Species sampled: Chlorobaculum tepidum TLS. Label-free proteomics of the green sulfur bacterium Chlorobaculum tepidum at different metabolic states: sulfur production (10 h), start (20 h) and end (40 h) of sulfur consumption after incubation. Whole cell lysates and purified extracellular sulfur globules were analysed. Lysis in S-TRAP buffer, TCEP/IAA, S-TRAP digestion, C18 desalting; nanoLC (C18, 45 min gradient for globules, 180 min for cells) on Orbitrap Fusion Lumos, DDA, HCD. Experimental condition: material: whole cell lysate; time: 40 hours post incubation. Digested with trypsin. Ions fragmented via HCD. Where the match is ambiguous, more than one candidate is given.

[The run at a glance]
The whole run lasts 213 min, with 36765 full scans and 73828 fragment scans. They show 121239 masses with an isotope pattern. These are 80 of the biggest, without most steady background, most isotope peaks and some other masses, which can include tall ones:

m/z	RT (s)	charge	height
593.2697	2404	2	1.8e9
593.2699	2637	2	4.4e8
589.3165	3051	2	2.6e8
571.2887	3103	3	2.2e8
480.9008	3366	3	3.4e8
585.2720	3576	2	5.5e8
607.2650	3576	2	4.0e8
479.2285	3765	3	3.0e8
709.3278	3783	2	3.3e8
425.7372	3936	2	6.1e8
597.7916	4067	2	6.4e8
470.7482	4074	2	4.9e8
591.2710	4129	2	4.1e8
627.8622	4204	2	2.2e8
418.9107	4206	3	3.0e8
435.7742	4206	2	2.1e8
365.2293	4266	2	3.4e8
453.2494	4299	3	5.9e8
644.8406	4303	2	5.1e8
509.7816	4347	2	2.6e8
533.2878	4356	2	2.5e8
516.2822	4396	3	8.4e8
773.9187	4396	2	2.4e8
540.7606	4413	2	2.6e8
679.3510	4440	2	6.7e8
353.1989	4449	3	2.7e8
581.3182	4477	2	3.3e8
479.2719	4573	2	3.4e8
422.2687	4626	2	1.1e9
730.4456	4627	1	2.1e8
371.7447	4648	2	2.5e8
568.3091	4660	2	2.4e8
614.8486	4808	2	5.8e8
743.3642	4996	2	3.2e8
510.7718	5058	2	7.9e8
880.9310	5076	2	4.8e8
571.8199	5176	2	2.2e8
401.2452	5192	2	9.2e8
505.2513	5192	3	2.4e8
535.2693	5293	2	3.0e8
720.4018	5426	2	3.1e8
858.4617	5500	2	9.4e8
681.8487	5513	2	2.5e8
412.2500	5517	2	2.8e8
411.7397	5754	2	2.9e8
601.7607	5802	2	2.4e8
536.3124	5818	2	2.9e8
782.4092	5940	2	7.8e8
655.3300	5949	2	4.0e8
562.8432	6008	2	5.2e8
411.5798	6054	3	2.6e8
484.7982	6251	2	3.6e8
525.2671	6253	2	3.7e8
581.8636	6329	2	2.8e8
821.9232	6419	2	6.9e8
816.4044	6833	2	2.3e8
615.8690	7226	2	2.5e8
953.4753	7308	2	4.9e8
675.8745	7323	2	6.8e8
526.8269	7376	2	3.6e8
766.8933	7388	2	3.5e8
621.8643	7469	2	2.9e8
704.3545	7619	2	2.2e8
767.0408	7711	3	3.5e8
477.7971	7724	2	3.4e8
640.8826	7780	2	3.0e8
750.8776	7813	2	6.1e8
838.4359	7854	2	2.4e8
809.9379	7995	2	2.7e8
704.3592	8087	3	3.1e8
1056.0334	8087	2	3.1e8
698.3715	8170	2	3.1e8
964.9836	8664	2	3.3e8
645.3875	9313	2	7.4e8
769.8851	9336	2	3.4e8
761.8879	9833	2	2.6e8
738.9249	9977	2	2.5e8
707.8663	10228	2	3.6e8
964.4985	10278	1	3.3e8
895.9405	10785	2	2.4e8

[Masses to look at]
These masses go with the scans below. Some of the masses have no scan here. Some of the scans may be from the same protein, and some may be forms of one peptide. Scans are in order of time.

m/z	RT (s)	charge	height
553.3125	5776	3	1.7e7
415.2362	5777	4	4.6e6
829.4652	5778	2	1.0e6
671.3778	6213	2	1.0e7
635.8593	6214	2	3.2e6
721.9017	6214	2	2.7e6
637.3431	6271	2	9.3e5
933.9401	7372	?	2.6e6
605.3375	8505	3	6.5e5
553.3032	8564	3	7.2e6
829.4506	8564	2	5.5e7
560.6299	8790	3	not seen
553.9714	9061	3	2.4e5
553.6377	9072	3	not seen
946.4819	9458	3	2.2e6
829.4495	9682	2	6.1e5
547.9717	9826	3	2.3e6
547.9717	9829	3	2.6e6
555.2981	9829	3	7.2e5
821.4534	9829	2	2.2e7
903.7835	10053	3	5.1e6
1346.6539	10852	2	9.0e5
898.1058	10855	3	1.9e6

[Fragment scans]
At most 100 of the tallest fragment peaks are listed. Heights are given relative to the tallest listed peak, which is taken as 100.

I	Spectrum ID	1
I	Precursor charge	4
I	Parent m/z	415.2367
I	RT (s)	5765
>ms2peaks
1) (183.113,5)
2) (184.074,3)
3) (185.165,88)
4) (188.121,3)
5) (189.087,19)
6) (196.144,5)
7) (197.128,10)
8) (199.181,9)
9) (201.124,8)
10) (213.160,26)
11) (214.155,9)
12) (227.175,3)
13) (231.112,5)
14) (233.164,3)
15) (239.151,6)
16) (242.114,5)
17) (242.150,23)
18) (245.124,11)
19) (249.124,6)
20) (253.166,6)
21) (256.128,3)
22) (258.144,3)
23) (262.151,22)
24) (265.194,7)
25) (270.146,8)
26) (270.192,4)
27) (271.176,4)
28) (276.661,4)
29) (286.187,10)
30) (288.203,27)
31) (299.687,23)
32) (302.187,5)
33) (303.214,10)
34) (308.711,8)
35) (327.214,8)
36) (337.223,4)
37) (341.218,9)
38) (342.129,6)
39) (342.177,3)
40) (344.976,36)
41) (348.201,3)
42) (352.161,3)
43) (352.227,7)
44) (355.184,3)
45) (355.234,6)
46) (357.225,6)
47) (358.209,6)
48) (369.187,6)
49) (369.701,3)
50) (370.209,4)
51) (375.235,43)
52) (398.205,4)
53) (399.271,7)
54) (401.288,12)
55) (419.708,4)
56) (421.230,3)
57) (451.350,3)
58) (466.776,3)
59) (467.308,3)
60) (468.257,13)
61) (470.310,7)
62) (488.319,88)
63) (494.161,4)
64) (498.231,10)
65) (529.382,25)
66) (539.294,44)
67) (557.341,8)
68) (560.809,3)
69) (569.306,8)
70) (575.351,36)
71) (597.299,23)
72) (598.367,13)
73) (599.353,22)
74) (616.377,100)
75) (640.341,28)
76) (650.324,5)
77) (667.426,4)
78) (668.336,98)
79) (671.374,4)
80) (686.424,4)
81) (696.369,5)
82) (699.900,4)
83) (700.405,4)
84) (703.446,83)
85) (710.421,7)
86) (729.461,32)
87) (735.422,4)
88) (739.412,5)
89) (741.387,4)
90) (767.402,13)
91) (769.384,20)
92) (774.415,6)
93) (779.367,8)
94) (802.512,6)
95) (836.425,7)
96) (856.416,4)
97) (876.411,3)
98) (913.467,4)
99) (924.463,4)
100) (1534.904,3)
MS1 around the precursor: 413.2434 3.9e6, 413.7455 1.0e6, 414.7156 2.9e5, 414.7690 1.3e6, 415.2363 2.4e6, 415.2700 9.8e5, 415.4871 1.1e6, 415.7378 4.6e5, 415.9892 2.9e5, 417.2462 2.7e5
Marked peaks:
y2 +RK: 303.214
y4 +IL: 529.382
y4²⁺: 265.194
y5²⁺ +S: 308.711
y6 +S: 703.446
y6²⁺: 352.227
y7 +V: 802.512
y12²⁺: 699.900
y13²⁺ +A: 735.422
b2 +ST: 189.087
b8: 856.416
y2-NH3: 286.187
y3-NH3: 399.271
y6-NH3: 686.424
b3-H2O: 242.114
b7-H2O²⁺: 355.184
b8-H2O²⁺: 419.708
y12²⁺ M+1: 700.405
Hits:
- STAVRPDEVSSILRK (prob. 99%)
Likely co-fragmented peptide: VLQILSR (2+), giving b2 213.160, y2 262.151, b3 341.218, y3 375.235, y4 488.319, y5 616.377, y6 729.461

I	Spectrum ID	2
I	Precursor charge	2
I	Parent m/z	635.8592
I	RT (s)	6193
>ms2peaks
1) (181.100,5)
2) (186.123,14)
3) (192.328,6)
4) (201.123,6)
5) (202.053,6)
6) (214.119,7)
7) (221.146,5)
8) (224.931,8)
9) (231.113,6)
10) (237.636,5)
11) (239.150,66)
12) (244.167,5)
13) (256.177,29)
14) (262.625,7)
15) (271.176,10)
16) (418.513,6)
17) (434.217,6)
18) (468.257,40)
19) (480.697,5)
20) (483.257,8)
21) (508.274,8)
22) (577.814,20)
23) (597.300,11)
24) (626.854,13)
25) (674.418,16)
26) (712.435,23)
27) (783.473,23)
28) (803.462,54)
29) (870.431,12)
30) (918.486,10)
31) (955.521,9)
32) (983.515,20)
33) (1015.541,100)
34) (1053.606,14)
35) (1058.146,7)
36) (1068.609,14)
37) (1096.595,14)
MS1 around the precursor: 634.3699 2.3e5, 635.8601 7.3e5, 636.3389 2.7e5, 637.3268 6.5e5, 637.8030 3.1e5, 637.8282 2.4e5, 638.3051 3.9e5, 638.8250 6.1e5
Marked peaks:
y6: 674.418
y7 +E: 803.462
y8 +D: 918.486
y9 +P: 1015.541
y9²⁺: 508.274
b2 +VR: 256.177
b4 +PD: 468.257
b5 +E: 597.300
b8 +VSS: 870.431
b9 +I: 983.515
b10 +L: 1096.595
y2-NH3: 271.176
y10-NH3²⁺: 577.814
b2-NH3: 239.150
b9-H2O²⁺: 483.257
a9: 955.521
a10: 1068.609
p-H2O²⁺: 626.854
int(SI): 201.123
Hits:
- VRPDEVSSILR (prob. 99%)

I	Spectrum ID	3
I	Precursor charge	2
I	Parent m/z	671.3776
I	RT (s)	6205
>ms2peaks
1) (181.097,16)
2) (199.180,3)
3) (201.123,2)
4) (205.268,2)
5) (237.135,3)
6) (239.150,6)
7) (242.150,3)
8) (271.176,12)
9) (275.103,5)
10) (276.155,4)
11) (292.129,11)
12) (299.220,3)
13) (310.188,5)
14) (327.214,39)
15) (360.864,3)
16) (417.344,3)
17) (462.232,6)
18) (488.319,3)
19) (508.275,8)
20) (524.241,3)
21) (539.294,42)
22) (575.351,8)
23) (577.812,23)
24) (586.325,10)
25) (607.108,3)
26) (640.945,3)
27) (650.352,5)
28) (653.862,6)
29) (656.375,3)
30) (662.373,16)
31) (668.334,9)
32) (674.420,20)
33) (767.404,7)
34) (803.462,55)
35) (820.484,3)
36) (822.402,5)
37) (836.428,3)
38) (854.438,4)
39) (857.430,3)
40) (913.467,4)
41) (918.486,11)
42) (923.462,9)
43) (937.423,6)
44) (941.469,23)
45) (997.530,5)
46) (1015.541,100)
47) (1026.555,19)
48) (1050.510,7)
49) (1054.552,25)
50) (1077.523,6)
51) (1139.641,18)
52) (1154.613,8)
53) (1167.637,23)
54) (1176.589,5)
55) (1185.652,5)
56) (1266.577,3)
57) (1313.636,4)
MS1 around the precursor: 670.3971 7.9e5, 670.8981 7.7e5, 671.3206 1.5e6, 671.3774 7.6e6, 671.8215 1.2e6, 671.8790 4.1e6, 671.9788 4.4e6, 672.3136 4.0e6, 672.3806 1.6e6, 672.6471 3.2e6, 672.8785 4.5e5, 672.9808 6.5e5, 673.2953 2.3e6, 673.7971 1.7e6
Against scan 2, this peptide measures about 71.04 Da heavier. The two peak together, so the shorter may have broken off the longer in the ion source. Recurring here: scan 2's y6, y7, y8, y9 and y9²⁺. Moved by the same mass: scan 2's b2 to 327.214 (b3 here), b4 to 539.294 (b5 here), b5 to 668.334 (b6 here), b8 to 941.469 (b9 here), b9 to 1054.552 (b10 here).
Marked peaks:
y4: 488.319
y5 +S: 575.351
y6 +V: 674.420
y7 +E: 803.462
y8 +D: 918.486
y9 +P: 1015.541
y9²⁺: 508.275
y10²⁺ +R: 586.325
b3 +AVR: 327.214
b5 +PD: 539.294
b6 +E: 668.334
b7 +V: 767.404
b8 +S: 854.438
b9 +S: 941.469
b10 +I: 1054.552
b11 +L: 1167.637
y2-NH3: 271.176
y9-H2O: 997.530
y10-NH3: 1154.613
y10-NH3²⁺: 577.812
b3-NH3: 310.188
b8-H2O: 836.428
b9-H2O: 923.462
b9-H2O²⁺: 462.232
a3: 299.220
a9: 913.467
a10: 1026.555
a11: 1139.641
p-H2O²⁺: 662.373
int(SI): 201.123
Hits:
- AVRPDEVSSILR (prob. 99%)

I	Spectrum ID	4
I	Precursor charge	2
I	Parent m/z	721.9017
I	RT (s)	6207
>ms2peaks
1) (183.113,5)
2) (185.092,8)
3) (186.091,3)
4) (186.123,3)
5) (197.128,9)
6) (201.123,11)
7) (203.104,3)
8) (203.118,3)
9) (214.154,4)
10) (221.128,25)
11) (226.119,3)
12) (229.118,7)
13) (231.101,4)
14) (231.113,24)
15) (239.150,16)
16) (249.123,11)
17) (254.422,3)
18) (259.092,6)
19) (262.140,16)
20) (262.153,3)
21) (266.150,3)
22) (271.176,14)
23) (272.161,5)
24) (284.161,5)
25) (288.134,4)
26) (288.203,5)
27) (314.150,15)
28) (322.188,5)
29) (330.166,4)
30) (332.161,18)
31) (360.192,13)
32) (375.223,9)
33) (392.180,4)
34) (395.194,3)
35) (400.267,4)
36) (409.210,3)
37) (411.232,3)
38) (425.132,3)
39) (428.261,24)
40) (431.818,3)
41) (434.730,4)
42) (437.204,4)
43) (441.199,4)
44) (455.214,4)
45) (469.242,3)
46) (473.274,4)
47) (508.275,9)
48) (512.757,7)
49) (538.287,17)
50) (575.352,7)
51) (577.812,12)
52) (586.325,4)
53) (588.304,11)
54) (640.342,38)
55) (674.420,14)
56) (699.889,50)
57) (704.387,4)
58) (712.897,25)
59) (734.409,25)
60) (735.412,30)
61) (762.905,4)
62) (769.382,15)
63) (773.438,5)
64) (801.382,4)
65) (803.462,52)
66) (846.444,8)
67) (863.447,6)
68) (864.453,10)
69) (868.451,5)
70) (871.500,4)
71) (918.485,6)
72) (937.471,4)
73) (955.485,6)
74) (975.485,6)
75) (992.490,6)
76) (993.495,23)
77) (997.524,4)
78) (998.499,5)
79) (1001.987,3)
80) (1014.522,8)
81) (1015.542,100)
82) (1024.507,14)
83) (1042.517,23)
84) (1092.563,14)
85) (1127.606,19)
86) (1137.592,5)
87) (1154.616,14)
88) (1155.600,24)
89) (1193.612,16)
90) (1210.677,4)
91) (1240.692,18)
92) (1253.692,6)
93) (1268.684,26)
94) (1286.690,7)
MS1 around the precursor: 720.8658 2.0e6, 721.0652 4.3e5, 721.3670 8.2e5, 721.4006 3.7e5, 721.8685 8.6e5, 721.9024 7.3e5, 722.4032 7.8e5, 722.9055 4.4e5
Relative to scan 3, this peptide measures about 101.05 Da heavier. The two peak together, so the shorter may have broken off the longer in the ion source. The peaks in common include that scan's y5, y6, y7, y8, y9, y9²⁺ and y10²⁺. Moved by the same mass: that scan's b3 to 428.261 (b4 here), b5 to 640.342 (b6 here), b6 to 769.382 (b7 here), b7 to 868.451 (b8 here), b8 to 955.485 (b9 here).
Marked peaks:
y2 +LR: 288.203
y5 +SSI: 575.352
y6 +V: 674.420
y7 +E: 803.462
y8 +D: 918.485
y9 +P: 1015.542
y9²⁺: 508.275
y10²⁺ +R: 586.325
b3 +TAV: 272.161
b4 +R: 428.261
b6 +PD: 640.342
b7 +E: 769.382
b8 +V: 868.451
b8²⁺: 434.730
b9 +S: 955.485
b10 +S: 1042.517
b11 +I: 1155.600
b12 +L: 1268.684
y2-NH3: 271.176
y9-H2O: 997.524
y10-NH3: 1154.616
y10-NH3²⁺: 577.812
y11-NH3: 1253.692
b4-NH3: 411.232
b9-H2O: 937.471
b9-H2O²⁺: 469.242
b10-H2O: 1024.507
b10-H2O²⁺: 512.757
b11-H2O: 1137.592
a4: 400.267
a10: 1014.522
a11: 1127.606
a12: 1240.692
p-H2O²⁺: 712.897
int(SI-H2O): 183.113
int(SI): 201.123
int(EV): 229.118
int(PDEV): 441.199
Hits:
- TAVRPDEVSSILR (prob. 99%)

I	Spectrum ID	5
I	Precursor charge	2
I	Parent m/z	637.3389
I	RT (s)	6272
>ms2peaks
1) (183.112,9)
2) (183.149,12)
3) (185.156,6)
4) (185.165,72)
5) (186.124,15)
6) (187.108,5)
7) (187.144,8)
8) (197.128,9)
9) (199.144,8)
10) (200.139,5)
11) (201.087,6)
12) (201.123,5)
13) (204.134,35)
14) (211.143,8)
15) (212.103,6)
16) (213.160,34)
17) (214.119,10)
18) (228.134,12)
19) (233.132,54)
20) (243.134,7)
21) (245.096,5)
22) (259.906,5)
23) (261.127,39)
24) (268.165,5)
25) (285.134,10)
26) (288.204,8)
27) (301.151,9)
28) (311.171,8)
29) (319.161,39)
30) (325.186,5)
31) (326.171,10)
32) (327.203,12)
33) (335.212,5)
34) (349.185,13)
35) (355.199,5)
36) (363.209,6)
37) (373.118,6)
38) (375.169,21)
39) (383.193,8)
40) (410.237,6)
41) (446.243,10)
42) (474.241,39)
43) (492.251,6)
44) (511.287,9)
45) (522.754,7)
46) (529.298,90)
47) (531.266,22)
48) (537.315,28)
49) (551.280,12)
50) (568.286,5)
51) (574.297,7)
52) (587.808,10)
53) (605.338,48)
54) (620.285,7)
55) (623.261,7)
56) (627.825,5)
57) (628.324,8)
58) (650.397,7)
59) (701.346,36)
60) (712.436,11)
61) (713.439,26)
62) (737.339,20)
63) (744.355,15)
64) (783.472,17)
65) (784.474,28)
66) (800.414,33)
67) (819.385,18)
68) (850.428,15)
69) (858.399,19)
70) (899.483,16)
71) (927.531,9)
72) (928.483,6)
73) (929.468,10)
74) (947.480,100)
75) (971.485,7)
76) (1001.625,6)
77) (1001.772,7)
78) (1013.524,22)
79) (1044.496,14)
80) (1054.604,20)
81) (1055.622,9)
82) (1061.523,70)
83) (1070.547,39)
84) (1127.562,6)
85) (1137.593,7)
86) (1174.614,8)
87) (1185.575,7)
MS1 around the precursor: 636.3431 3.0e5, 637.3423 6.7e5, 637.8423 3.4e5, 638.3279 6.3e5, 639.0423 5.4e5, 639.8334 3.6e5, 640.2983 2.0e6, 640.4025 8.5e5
Marked peaks:
y2 +GK: 204.134
y3 +D: 319.161
y5 +PI: 529.298
y7 +GE(+21.98): 737.339
y8 +L: 850.428
y9 +P: 947.480
y9²⁺: 474.241
y10 +N: 1061.523
y10²⁺: 531.266
y11 +I: 1174.614
y11²⁺: 587.808
b2 +VI: 213.160
b3 +N: 327.203
b10: 1070.547
b11 +G: 1127.562
y2-H2O: 186.124
y2-NH3: 187.108
y3-H2O: 301.151
y5-H2O: 511.287
y9-H2O: 929.468
y10-NH3: 1044.496
y10-NH3²⁺: 522.754
a2: 185.165
int(PL-CO): 183.149
int(IN-CO): 200.139
int(PL): 211.143
int(NP): 212.103
int(IN): 228.134
int(PLG): 268.165
int(INP): 325.186
int(PID): 326.171
int(PIDG): 383.193
Hits:
- VINPLGEPIDGK plus a sodium ion in place of a proton (+21.982 Da), site not determined (prob. 90%)

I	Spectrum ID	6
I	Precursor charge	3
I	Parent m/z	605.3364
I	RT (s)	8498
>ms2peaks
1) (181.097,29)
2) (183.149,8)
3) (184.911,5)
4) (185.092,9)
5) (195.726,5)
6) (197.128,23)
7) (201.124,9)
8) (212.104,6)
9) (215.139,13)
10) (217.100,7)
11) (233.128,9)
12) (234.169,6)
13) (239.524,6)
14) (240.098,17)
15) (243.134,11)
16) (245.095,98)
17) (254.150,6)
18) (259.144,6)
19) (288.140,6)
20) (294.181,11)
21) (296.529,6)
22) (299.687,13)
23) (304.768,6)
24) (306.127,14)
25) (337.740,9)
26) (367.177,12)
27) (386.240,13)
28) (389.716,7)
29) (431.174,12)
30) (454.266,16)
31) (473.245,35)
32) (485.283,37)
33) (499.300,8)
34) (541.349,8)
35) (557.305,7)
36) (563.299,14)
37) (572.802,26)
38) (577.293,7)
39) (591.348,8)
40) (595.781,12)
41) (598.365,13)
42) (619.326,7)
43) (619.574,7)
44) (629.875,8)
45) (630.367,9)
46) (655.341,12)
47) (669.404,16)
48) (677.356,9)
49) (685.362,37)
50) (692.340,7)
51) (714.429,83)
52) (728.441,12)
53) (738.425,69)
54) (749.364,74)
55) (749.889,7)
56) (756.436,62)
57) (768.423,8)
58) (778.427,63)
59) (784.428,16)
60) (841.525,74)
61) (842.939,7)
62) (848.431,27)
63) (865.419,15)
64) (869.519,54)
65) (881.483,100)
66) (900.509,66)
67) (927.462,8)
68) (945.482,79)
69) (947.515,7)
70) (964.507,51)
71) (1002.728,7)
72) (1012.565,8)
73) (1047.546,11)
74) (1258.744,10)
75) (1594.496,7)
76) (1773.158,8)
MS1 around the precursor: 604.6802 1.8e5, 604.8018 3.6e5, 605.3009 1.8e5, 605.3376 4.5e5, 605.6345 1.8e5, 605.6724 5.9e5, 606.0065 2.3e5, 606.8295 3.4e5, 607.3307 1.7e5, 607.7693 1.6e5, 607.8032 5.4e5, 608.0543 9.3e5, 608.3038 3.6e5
Marked peaks:
y5: 563.299
y6 +E: 692.340
y7 +G: 749.364
y8 +V: 848.431
y9 +P: 945.482
y9²⁺: 473.245
b4: 485.283
b5 +L: 598.365
b5²⁺: 299.687
b6 +A: 669.404
b7 +S: 756.436
b8 +I: 869.519
y5-CH4SO: 499.300
y7-CH4SO: 685.362
y8-CH4SO: 784.428
y9-CH4SO: 881.483
b7-H2O: 738.425
a7: 728.441
a8: 841.525
int(PVG): 254.150
Hits:
- RTNILASIPVGEAM(+15.99)LGR (prob. 99%)

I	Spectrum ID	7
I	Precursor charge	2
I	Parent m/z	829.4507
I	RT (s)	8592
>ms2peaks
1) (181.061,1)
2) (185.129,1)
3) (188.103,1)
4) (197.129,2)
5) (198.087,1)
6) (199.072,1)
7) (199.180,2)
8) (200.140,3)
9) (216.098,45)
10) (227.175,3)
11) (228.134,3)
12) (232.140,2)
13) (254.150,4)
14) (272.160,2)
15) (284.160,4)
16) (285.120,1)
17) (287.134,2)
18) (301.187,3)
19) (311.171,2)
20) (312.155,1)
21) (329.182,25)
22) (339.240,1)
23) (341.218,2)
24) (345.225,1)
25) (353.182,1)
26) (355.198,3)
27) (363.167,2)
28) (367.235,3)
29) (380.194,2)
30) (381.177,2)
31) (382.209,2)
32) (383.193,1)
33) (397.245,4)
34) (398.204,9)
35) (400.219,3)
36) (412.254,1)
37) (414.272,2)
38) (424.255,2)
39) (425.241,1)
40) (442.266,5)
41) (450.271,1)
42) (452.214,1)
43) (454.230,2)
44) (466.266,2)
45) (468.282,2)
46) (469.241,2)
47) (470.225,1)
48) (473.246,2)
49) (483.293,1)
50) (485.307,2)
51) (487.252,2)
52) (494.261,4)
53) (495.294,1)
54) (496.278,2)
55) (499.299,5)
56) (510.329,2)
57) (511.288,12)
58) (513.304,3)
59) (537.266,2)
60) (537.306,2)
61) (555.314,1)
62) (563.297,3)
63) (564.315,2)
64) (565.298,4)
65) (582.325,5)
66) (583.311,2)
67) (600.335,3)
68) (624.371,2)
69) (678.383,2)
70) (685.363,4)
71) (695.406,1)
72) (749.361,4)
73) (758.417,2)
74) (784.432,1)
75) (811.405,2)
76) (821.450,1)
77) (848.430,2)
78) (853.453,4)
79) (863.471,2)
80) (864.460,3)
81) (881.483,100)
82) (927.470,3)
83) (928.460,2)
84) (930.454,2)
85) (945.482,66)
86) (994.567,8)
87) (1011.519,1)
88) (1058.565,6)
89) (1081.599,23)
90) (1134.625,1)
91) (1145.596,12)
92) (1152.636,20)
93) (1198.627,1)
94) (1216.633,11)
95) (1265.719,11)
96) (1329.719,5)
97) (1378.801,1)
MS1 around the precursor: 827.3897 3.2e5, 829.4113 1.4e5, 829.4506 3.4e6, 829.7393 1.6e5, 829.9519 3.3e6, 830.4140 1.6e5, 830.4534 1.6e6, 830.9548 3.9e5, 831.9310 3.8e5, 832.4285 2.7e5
Against scan 6, the neutral mass is about 156.10 Da lighter. Shared peaks include that scan's y5, y7, y8, y9 and y9²⁺. Shifted by that mass: scan 6's b4 to 329.182 (b3 here), b5 to 442.266 (b4 here), b6 to 513.304 (b5 here), b7 to 600.335 (b6 here).
Marked peaks:
y2 +GR: 232.140
y3 +L: 345.225
y5 +AM(+15.99): 563.297
y7 +GE: 749.361
y8 +V: 848.430
y9 +P: 945.482
y9²⁺: 473.246
y10 +I: 1058.565
y11 +S: 1145.596
y12 +A: 1216.633
y13 +L: 1329.719
b2 +TN: 216.098
b3 +I: 329.182
b4 +L: 442.266
b5 +A: 513.304
b6 +S: 600.335
y5-CH4SO: 499.299
y7-CH4SO: 685.363
y8-CH4SO: 784.432
y9-CH4SO: 881.483
y9-H2O: 927.470
y9-NH3: 928.460
y10-CH4SO: 994.567
y11-CH4SO: 1081.599
y12-CH4SO: 1152.636
y12-H2O: 1198.627
y13-CH4SO: 1265.719
y14-CH4SO: 1378.801
b2-H2O: 198.087
b2-NH3: 199.072
b3-H2O: 311.171
b3-NH3: 312.155
b4-H2O: 424.255
b4-NH3: 425.241
b5-H2O: 495.294
b5-NH3: 496.278
b6-H2O: 582.325
b6-NH3: 583.311
b7-H2O: 695.406
a2: 188.103
a3: 301.187
a4: 414.272
a5: 485.307
int(LA): 185.129
int(PV): 197.129
int(IL-CO): 199.180
int(NI-CO): 200.140
int(IL): 227.175
int(NI): 228.134
int(PVG): 254.150
int(LAS): 272.160
int(NIL): 341.218
int(IPVG): 367.235
int(PVGE): 383.193
int(SIPV): 397.245
int(NILA): 412.254
int(PVGEA): 454.230
Hits:
- TNILASIPVGEAM(+15.99)LGR (prob. 99%)

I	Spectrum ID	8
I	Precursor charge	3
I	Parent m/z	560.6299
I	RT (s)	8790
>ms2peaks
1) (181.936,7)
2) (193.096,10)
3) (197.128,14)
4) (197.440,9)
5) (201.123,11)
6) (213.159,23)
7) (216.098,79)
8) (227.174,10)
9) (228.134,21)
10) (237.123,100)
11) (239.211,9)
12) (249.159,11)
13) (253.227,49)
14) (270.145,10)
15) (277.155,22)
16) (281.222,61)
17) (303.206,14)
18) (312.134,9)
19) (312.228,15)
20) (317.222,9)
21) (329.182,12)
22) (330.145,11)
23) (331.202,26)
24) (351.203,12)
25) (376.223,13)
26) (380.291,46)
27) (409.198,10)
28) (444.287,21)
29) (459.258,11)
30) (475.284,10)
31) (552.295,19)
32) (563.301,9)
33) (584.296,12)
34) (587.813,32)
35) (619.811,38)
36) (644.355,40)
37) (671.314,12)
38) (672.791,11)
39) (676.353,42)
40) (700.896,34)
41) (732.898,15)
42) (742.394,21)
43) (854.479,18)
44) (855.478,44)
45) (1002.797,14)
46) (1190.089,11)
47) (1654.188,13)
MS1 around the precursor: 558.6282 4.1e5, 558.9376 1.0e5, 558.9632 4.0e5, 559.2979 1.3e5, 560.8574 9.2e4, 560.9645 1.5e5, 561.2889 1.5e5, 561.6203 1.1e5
Marked peaks:
y5: 563.301
y11²⁺: 584.296
y12²⁺ +A: 619.811
y13²⁺ +L: 676.353
y14²⁺ +I: 732.898
b2 +TN: 216.098
b3 +I: 329.182
y11-CH4SO²⁺: 552.295
y12-CH4SO²⁺: 587.813
y13-CH4SO²⁺: 644.355
y14-CH4SO²⁺: 700.896
Hits:
- TNILASIPVGEAM(+15.99)LGR + a sodium ion in place of a proton (+21.982 Da) (site open) (prob. 40%)

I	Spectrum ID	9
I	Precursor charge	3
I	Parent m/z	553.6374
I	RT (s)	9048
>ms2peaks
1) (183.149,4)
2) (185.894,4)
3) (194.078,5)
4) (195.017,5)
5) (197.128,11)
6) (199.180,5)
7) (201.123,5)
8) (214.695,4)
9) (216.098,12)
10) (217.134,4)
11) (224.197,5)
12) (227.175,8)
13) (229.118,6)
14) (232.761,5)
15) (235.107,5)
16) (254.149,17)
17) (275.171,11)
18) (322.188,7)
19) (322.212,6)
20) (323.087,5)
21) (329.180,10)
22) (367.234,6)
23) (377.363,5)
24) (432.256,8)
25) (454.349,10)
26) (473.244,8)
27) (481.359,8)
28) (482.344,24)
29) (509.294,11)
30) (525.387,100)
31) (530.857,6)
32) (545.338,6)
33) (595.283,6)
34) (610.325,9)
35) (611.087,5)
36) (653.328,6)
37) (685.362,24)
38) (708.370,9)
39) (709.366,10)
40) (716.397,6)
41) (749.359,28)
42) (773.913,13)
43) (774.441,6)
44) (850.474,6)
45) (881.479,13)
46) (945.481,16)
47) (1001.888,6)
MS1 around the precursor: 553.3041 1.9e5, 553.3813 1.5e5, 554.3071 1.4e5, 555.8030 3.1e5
Marked peaks:
y7: 749.359
y9 +PV: 945.481
y9²⁺: 473.244
b2 +TN: 216.098
b3 +I: 329.180
y7-CH4SO: 685.362
y9-CH4SO: 881.479
Hits:
- TNILASIPVGEAM(+15.99)LGR with an M+1 precursor (prob. 65%)

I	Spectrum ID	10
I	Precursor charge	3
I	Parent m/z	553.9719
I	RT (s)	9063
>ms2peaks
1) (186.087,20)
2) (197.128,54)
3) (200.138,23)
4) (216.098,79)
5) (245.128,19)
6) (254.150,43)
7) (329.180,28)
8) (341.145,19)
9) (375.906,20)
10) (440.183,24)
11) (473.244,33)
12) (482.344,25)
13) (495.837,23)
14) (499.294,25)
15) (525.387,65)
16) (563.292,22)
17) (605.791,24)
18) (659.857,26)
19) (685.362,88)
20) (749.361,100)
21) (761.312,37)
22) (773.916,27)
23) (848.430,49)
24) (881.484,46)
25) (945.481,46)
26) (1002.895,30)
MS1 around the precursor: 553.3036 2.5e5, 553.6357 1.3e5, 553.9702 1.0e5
Marked peaks:
y5: 563.292
y7 +GE: 749.361
y8 +V: 848.430
y9 +P: 945.481
y9²⁺: 473.244
b2 +TN: 216.098
b3 +I: 329.180
y7-CH4SO: 685.362
y9-CH4SO: 881.484
int(PVG): 254.150
Hits:
- TNILASIPVGEAM(+15.99)LGR with an M+2 precursor (prob. 90%)

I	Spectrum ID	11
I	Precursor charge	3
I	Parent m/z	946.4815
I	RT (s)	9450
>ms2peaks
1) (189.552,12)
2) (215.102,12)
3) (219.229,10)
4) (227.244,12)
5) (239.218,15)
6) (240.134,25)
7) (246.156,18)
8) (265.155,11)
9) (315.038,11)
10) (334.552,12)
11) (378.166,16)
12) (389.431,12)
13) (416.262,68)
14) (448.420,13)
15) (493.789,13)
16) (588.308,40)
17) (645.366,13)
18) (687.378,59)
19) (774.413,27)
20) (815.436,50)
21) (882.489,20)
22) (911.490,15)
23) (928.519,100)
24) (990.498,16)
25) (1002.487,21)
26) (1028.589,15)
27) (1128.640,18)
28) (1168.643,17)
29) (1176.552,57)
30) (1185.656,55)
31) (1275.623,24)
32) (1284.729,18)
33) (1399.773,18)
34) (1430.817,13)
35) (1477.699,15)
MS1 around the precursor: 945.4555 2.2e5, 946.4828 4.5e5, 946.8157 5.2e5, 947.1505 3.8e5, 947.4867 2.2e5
Marked peaks:
y2 +AR: 246.156
y4 +GI: 416.262
y6 +GD: 588.308
y7 +V: 687.378
y8 +Q: 815.436
y9 +L: 928.519
y11 +TV: 1128.640
y12 +G: 1185.656
y13 +V: 1284.729
b6: 645.366
b7 +E: 774.413
b9 +SE: 990.498
b11 +AD: 1176.552
b12 +V: 1275.623
y9-NH3: 911.490
y12-NH3: 1168.643
b2-NH3: 240.134
int(DV): 215.102
int(DVY): 378.166
Hits:
- KQLAGFESEADVYDVGTVLQVGDGIAR (prob. 99%)

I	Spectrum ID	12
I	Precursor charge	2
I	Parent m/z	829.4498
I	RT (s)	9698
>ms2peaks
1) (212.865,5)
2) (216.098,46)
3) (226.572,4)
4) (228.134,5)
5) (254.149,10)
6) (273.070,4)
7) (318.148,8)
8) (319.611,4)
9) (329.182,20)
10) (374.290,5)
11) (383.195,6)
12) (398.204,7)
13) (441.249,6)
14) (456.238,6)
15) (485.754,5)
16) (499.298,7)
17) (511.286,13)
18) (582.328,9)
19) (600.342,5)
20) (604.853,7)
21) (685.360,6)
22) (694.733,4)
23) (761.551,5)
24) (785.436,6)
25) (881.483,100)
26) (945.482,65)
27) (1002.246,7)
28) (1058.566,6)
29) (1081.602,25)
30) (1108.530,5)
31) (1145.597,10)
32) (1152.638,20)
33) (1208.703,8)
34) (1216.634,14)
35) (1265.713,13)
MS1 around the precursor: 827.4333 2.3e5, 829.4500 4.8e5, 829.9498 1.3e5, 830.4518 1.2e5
Same precursor as scan 7, but 18 min later. Shared peaks include scan 7's b2, b3, y9, y10, y11 and y12.
Marked peaks:
y9: 945.482
y10 +I: 1058.566
y11 +S: 1145.597
y12 +A: 1216.634
b2 +TN: 216.098
b3 +I: 329.182
y5-CH4SO: 499.298
y7-CH4SO: 685.360
y9-CH4SO: 881.483
y11-CH4SO: 1081.602
y12-CH4SO: 1152.638
y13-CH4SO: 1265.713
b6-H2O: 582.328
int(PVG): 254.149
int(M(+15.99)LG): 318.148
int(PVGE): 383.195
Hits:
- TNILASIPVGEAM(+15.99)LGR (prob. 90%)

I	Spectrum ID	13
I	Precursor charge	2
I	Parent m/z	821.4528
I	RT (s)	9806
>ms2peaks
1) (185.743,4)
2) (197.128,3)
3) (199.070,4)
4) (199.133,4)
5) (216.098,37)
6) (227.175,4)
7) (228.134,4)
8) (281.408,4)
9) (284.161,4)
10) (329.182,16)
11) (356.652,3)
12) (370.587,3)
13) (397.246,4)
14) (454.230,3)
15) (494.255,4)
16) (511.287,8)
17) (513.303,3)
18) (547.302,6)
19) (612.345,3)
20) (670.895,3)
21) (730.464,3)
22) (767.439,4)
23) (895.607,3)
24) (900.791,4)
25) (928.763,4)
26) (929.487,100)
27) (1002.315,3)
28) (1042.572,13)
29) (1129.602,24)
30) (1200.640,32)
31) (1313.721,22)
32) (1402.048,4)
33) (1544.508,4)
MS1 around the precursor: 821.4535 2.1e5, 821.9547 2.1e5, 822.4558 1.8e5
Compared with scan 12, this peptide measures about 15.99 Da lighter. Shared peaks include scan 12's b2 and b3. Moved by the same mass: scan 12's y9 to 929.487, y10 to 1042.572, y11 to 1129.602, y12 to 1200.640.
Marked peaks:
y5: 547.302
y9: 929.487
y10 +I: 1042.572
y11 +S: 1129.602
y12 +A: 1200.640
y13 +L: 1313.721
b2 +TN: 216.098
b3 +I: 329.182
b5 +LA: 513.303
b2-NH3: 199.070
int(PV): 197.128
int(IL): 227.175
int(NI): 228.134
int(SIPV): 397.246
int(PVGEA): 454.230
Hits:
- TNILASIPVGEAMLGR (prob. 90%)

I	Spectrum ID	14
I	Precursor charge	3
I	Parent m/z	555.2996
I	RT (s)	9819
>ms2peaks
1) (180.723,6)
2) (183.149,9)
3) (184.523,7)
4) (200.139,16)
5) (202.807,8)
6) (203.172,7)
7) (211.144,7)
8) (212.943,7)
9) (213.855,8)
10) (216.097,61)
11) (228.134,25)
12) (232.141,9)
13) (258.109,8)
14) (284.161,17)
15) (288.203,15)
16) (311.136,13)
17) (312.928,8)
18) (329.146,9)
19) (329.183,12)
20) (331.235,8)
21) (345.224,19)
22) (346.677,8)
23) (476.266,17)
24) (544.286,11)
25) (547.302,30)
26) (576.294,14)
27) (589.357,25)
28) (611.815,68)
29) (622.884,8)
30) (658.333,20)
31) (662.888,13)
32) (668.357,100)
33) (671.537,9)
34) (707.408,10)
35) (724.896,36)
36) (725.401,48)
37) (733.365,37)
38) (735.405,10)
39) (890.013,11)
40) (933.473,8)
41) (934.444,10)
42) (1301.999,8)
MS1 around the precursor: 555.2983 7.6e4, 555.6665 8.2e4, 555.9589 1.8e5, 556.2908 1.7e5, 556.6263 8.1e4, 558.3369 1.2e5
Marked peaks: nothing assigned
Hits: unknown

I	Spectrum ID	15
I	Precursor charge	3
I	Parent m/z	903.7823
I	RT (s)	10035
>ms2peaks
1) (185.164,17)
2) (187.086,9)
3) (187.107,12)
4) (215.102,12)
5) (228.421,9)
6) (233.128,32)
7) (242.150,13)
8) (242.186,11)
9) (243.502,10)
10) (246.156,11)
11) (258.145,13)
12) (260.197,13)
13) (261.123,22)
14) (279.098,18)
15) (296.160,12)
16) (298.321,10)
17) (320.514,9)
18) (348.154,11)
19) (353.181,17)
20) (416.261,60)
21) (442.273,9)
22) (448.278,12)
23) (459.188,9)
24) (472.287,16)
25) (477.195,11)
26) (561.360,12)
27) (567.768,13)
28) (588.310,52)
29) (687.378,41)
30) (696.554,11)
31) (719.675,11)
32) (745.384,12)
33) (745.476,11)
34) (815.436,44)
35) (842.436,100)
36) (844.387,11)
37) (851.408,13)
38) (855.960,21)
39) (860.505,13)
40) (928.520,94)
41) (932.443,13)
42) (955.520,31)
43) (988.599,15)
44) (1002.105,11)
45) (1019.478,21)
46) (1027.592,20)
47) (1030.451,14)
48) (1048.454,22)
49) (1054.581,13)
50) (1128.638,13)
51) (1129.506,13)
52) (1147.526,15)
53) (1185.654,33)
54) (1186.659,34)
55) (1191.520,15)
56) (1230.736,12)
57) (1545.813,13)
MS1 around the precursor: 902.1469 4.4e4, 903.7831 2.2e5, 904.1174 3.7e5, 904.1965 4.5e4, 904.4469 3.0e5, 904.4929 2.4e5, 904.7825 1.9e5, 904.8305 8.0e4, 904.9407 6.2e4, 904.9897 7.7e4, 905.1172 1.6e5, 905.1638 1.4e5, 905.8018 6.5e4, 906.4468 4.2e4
Against scan 11, this peptide measures about 128.10 Da lighter. Shared peaks include scan 11's y2, y4, y6, y7, y8, y9, y11 and y12. Moved by the same mass: scan 11's b11 to 1048.454 (b10 here), b12 to 1147.526 (b11 here).
Marked peaks:
y2 +AR: 246.156
y4 +GI: 416.261
y6 +GD: 588.310
y7 +V: 687.378
y8 +Q: 815.436
y9 +L: 928.520
y10 +V: 1027.592
y11 +T: 1128.638
y12 +G: 1185.654
b2 +QL: 242.150
b10: 1048.454
b11 +V: 1147.526
b3-NH3: 296.160
b4-NH3: 353.181
b8-H2O: 844.387
b10-H2O: 1030.451
b11-H2O: 1129.506
int(DV-CO): 187.107
int(DV): 215.102
int(VGT): 258.145
int(YD): 279.098
y12 M+1: 1186.659
Hits:
- QLAGFESEADVYDVGTVLQVGDGIAR (prob. 90%)
Likely co-fragmented peptide: FLGNAILKDAVLSNNSVLPSGEPVTR (3+), giving y4 472.287, y7 745.384, y8 842.436, y9 955.520

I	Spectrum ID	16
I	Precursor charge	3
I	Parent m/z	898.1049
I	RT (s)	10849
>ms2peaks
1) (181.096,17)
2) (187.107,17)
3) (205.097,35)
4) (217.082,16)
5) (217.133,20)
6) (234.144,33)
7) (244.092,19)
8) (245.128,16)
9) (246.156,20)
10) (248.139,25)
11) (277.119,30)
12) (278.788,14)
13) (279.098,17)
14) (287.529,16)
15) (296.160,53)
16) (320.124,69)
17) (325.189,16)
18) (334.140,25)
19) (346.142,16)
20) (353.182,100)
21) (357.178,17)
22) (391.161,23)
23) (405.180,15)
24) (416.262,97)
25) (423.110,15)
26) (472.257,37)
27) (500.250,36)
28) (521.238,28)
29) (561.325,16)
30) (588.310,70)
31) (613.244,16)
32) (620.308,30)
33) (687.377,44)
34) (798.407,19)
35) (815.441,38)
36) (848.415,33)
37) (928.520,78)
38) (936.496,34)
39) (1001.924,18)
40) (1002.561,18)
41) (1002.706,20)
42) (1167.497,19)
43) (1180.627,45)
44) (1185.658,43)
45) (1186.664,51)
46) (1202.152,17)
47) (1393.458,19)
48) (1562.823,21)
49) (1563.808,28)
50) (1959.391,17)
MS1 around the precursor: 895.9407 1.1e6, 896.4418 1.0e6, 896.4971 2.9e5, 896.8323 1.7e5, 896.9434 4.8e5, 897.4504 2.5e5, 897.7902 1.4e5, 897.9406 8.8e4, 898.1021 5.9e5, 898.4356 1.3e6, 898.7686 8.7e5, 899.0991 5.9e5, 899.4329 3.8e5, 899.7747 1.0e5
Relative to scan 15, this peptide measures about 17.03 Da lighter. Recurring here: that scan's y2, y4, y6, y7, y8, y9 and y12.
Marked peaks:
y2 +AR: 246.156
y4 +GI: 416.262
y6 +GD: 588.310
y7 +V: 687.377
y8 +Q: 815.441
y9 +L: 928.520
y12 +GTV: 1185.658
y15 +YDV: 1562.823
b3 +(-17.03)-QLA: 296.160
b4 +G: 353.182
b5 +F: 500.250
y8-NH3: 798.407
a4: 325.189
a5: 472.257
int(GF): 205.097
int(ES): 217.082
int(FE): 277.119
int(YD): 279.098
int(GFE): 334.140
int(DGIA): 357.178
int(AGFE): 405.180
y12 M+1: 1186.664
Hits:
- (-17.03)-QLAGFESEADVYDVGTVLQVGDGIAR (prob. 90%)

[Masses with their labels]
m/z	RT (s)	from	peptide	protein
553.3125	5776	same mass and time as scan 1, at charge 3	STAVRPDEVSSILRK	atpA
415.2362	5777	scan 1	STAVRPDEVSSILRK	atpA
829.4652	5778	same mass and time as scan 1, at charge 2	STAVRPDEVSSILRK	atpA
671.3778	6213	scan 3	AVRPDEVSSILR	atpA
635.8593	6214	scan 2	VRPDEVSSILR	atpA
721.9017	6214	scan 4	TAVRPDEVSSILR	atpA
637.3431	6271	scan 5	VINPLGEPIDGK plus a sodium ion in place of a proton (+21.982 Da), site not determined	atpA
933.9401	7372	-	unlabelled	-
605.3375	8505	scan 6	RTNILASIPVGEAM(+15.99)LGR	atpA
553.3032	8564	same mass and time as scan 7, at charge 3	TNILASIPVGEAM(+15.99)LGR	atpA
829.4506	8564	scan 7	TNILASIPVGEAM(+15.99)LGR	atpA
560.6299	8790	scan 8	TNILASIPVGEAM(+15.99)LGR plus a sodium ion in place of a proton (+21.982 Da), site not determined (only a guess)	atpA, if the peptide is right
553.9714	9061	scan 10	TNILASIPVGEAM(+15.99)LGR with an M+2 precursor	atpA
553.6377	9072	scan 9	TNILASIPVGEAM(+15.99)LGR with an M+1 precursor (uncertain)	atpA, if the peptide is right
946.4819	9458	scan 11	KQLAGFESEADVYDVGTVLQVGDGIAR	atpA
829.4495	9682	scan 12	TNILASIPVGEAM(+15.99)LGR	atpA
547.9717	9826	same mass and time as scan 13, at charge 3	TNILASIPVGEAMLGR	atpA
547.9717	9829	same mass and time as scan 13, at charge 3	TNILASIPVGEAMLGR	atpA
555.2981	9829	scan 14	unlabelled	-
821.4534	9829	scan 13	TNILASIPVGEAMLGR	atpA
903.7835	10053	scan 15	QLAGFESEADVYDVGTVLQVGDGIAR	atpA
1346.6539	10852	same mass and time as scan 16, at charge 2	(-17.03)-QLAGFESEADVYDVGTVLQVGDGIAR	atpA
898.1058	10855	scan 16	(-17.03)-QLAGFESEADVYDVGTVLQVGDGIAR	atpA

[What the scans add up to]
- Scans 1, 2, 3, 4, 5, 6, 7, 10, 11, 12, 13, 15 and 16: 9 peptides of ATP synthase subunit alpha (atpA, Q8KAW8). These scans cover residues 2-42 and 92-120 of its 526 residues. Scans 8 and 9 may belong here too.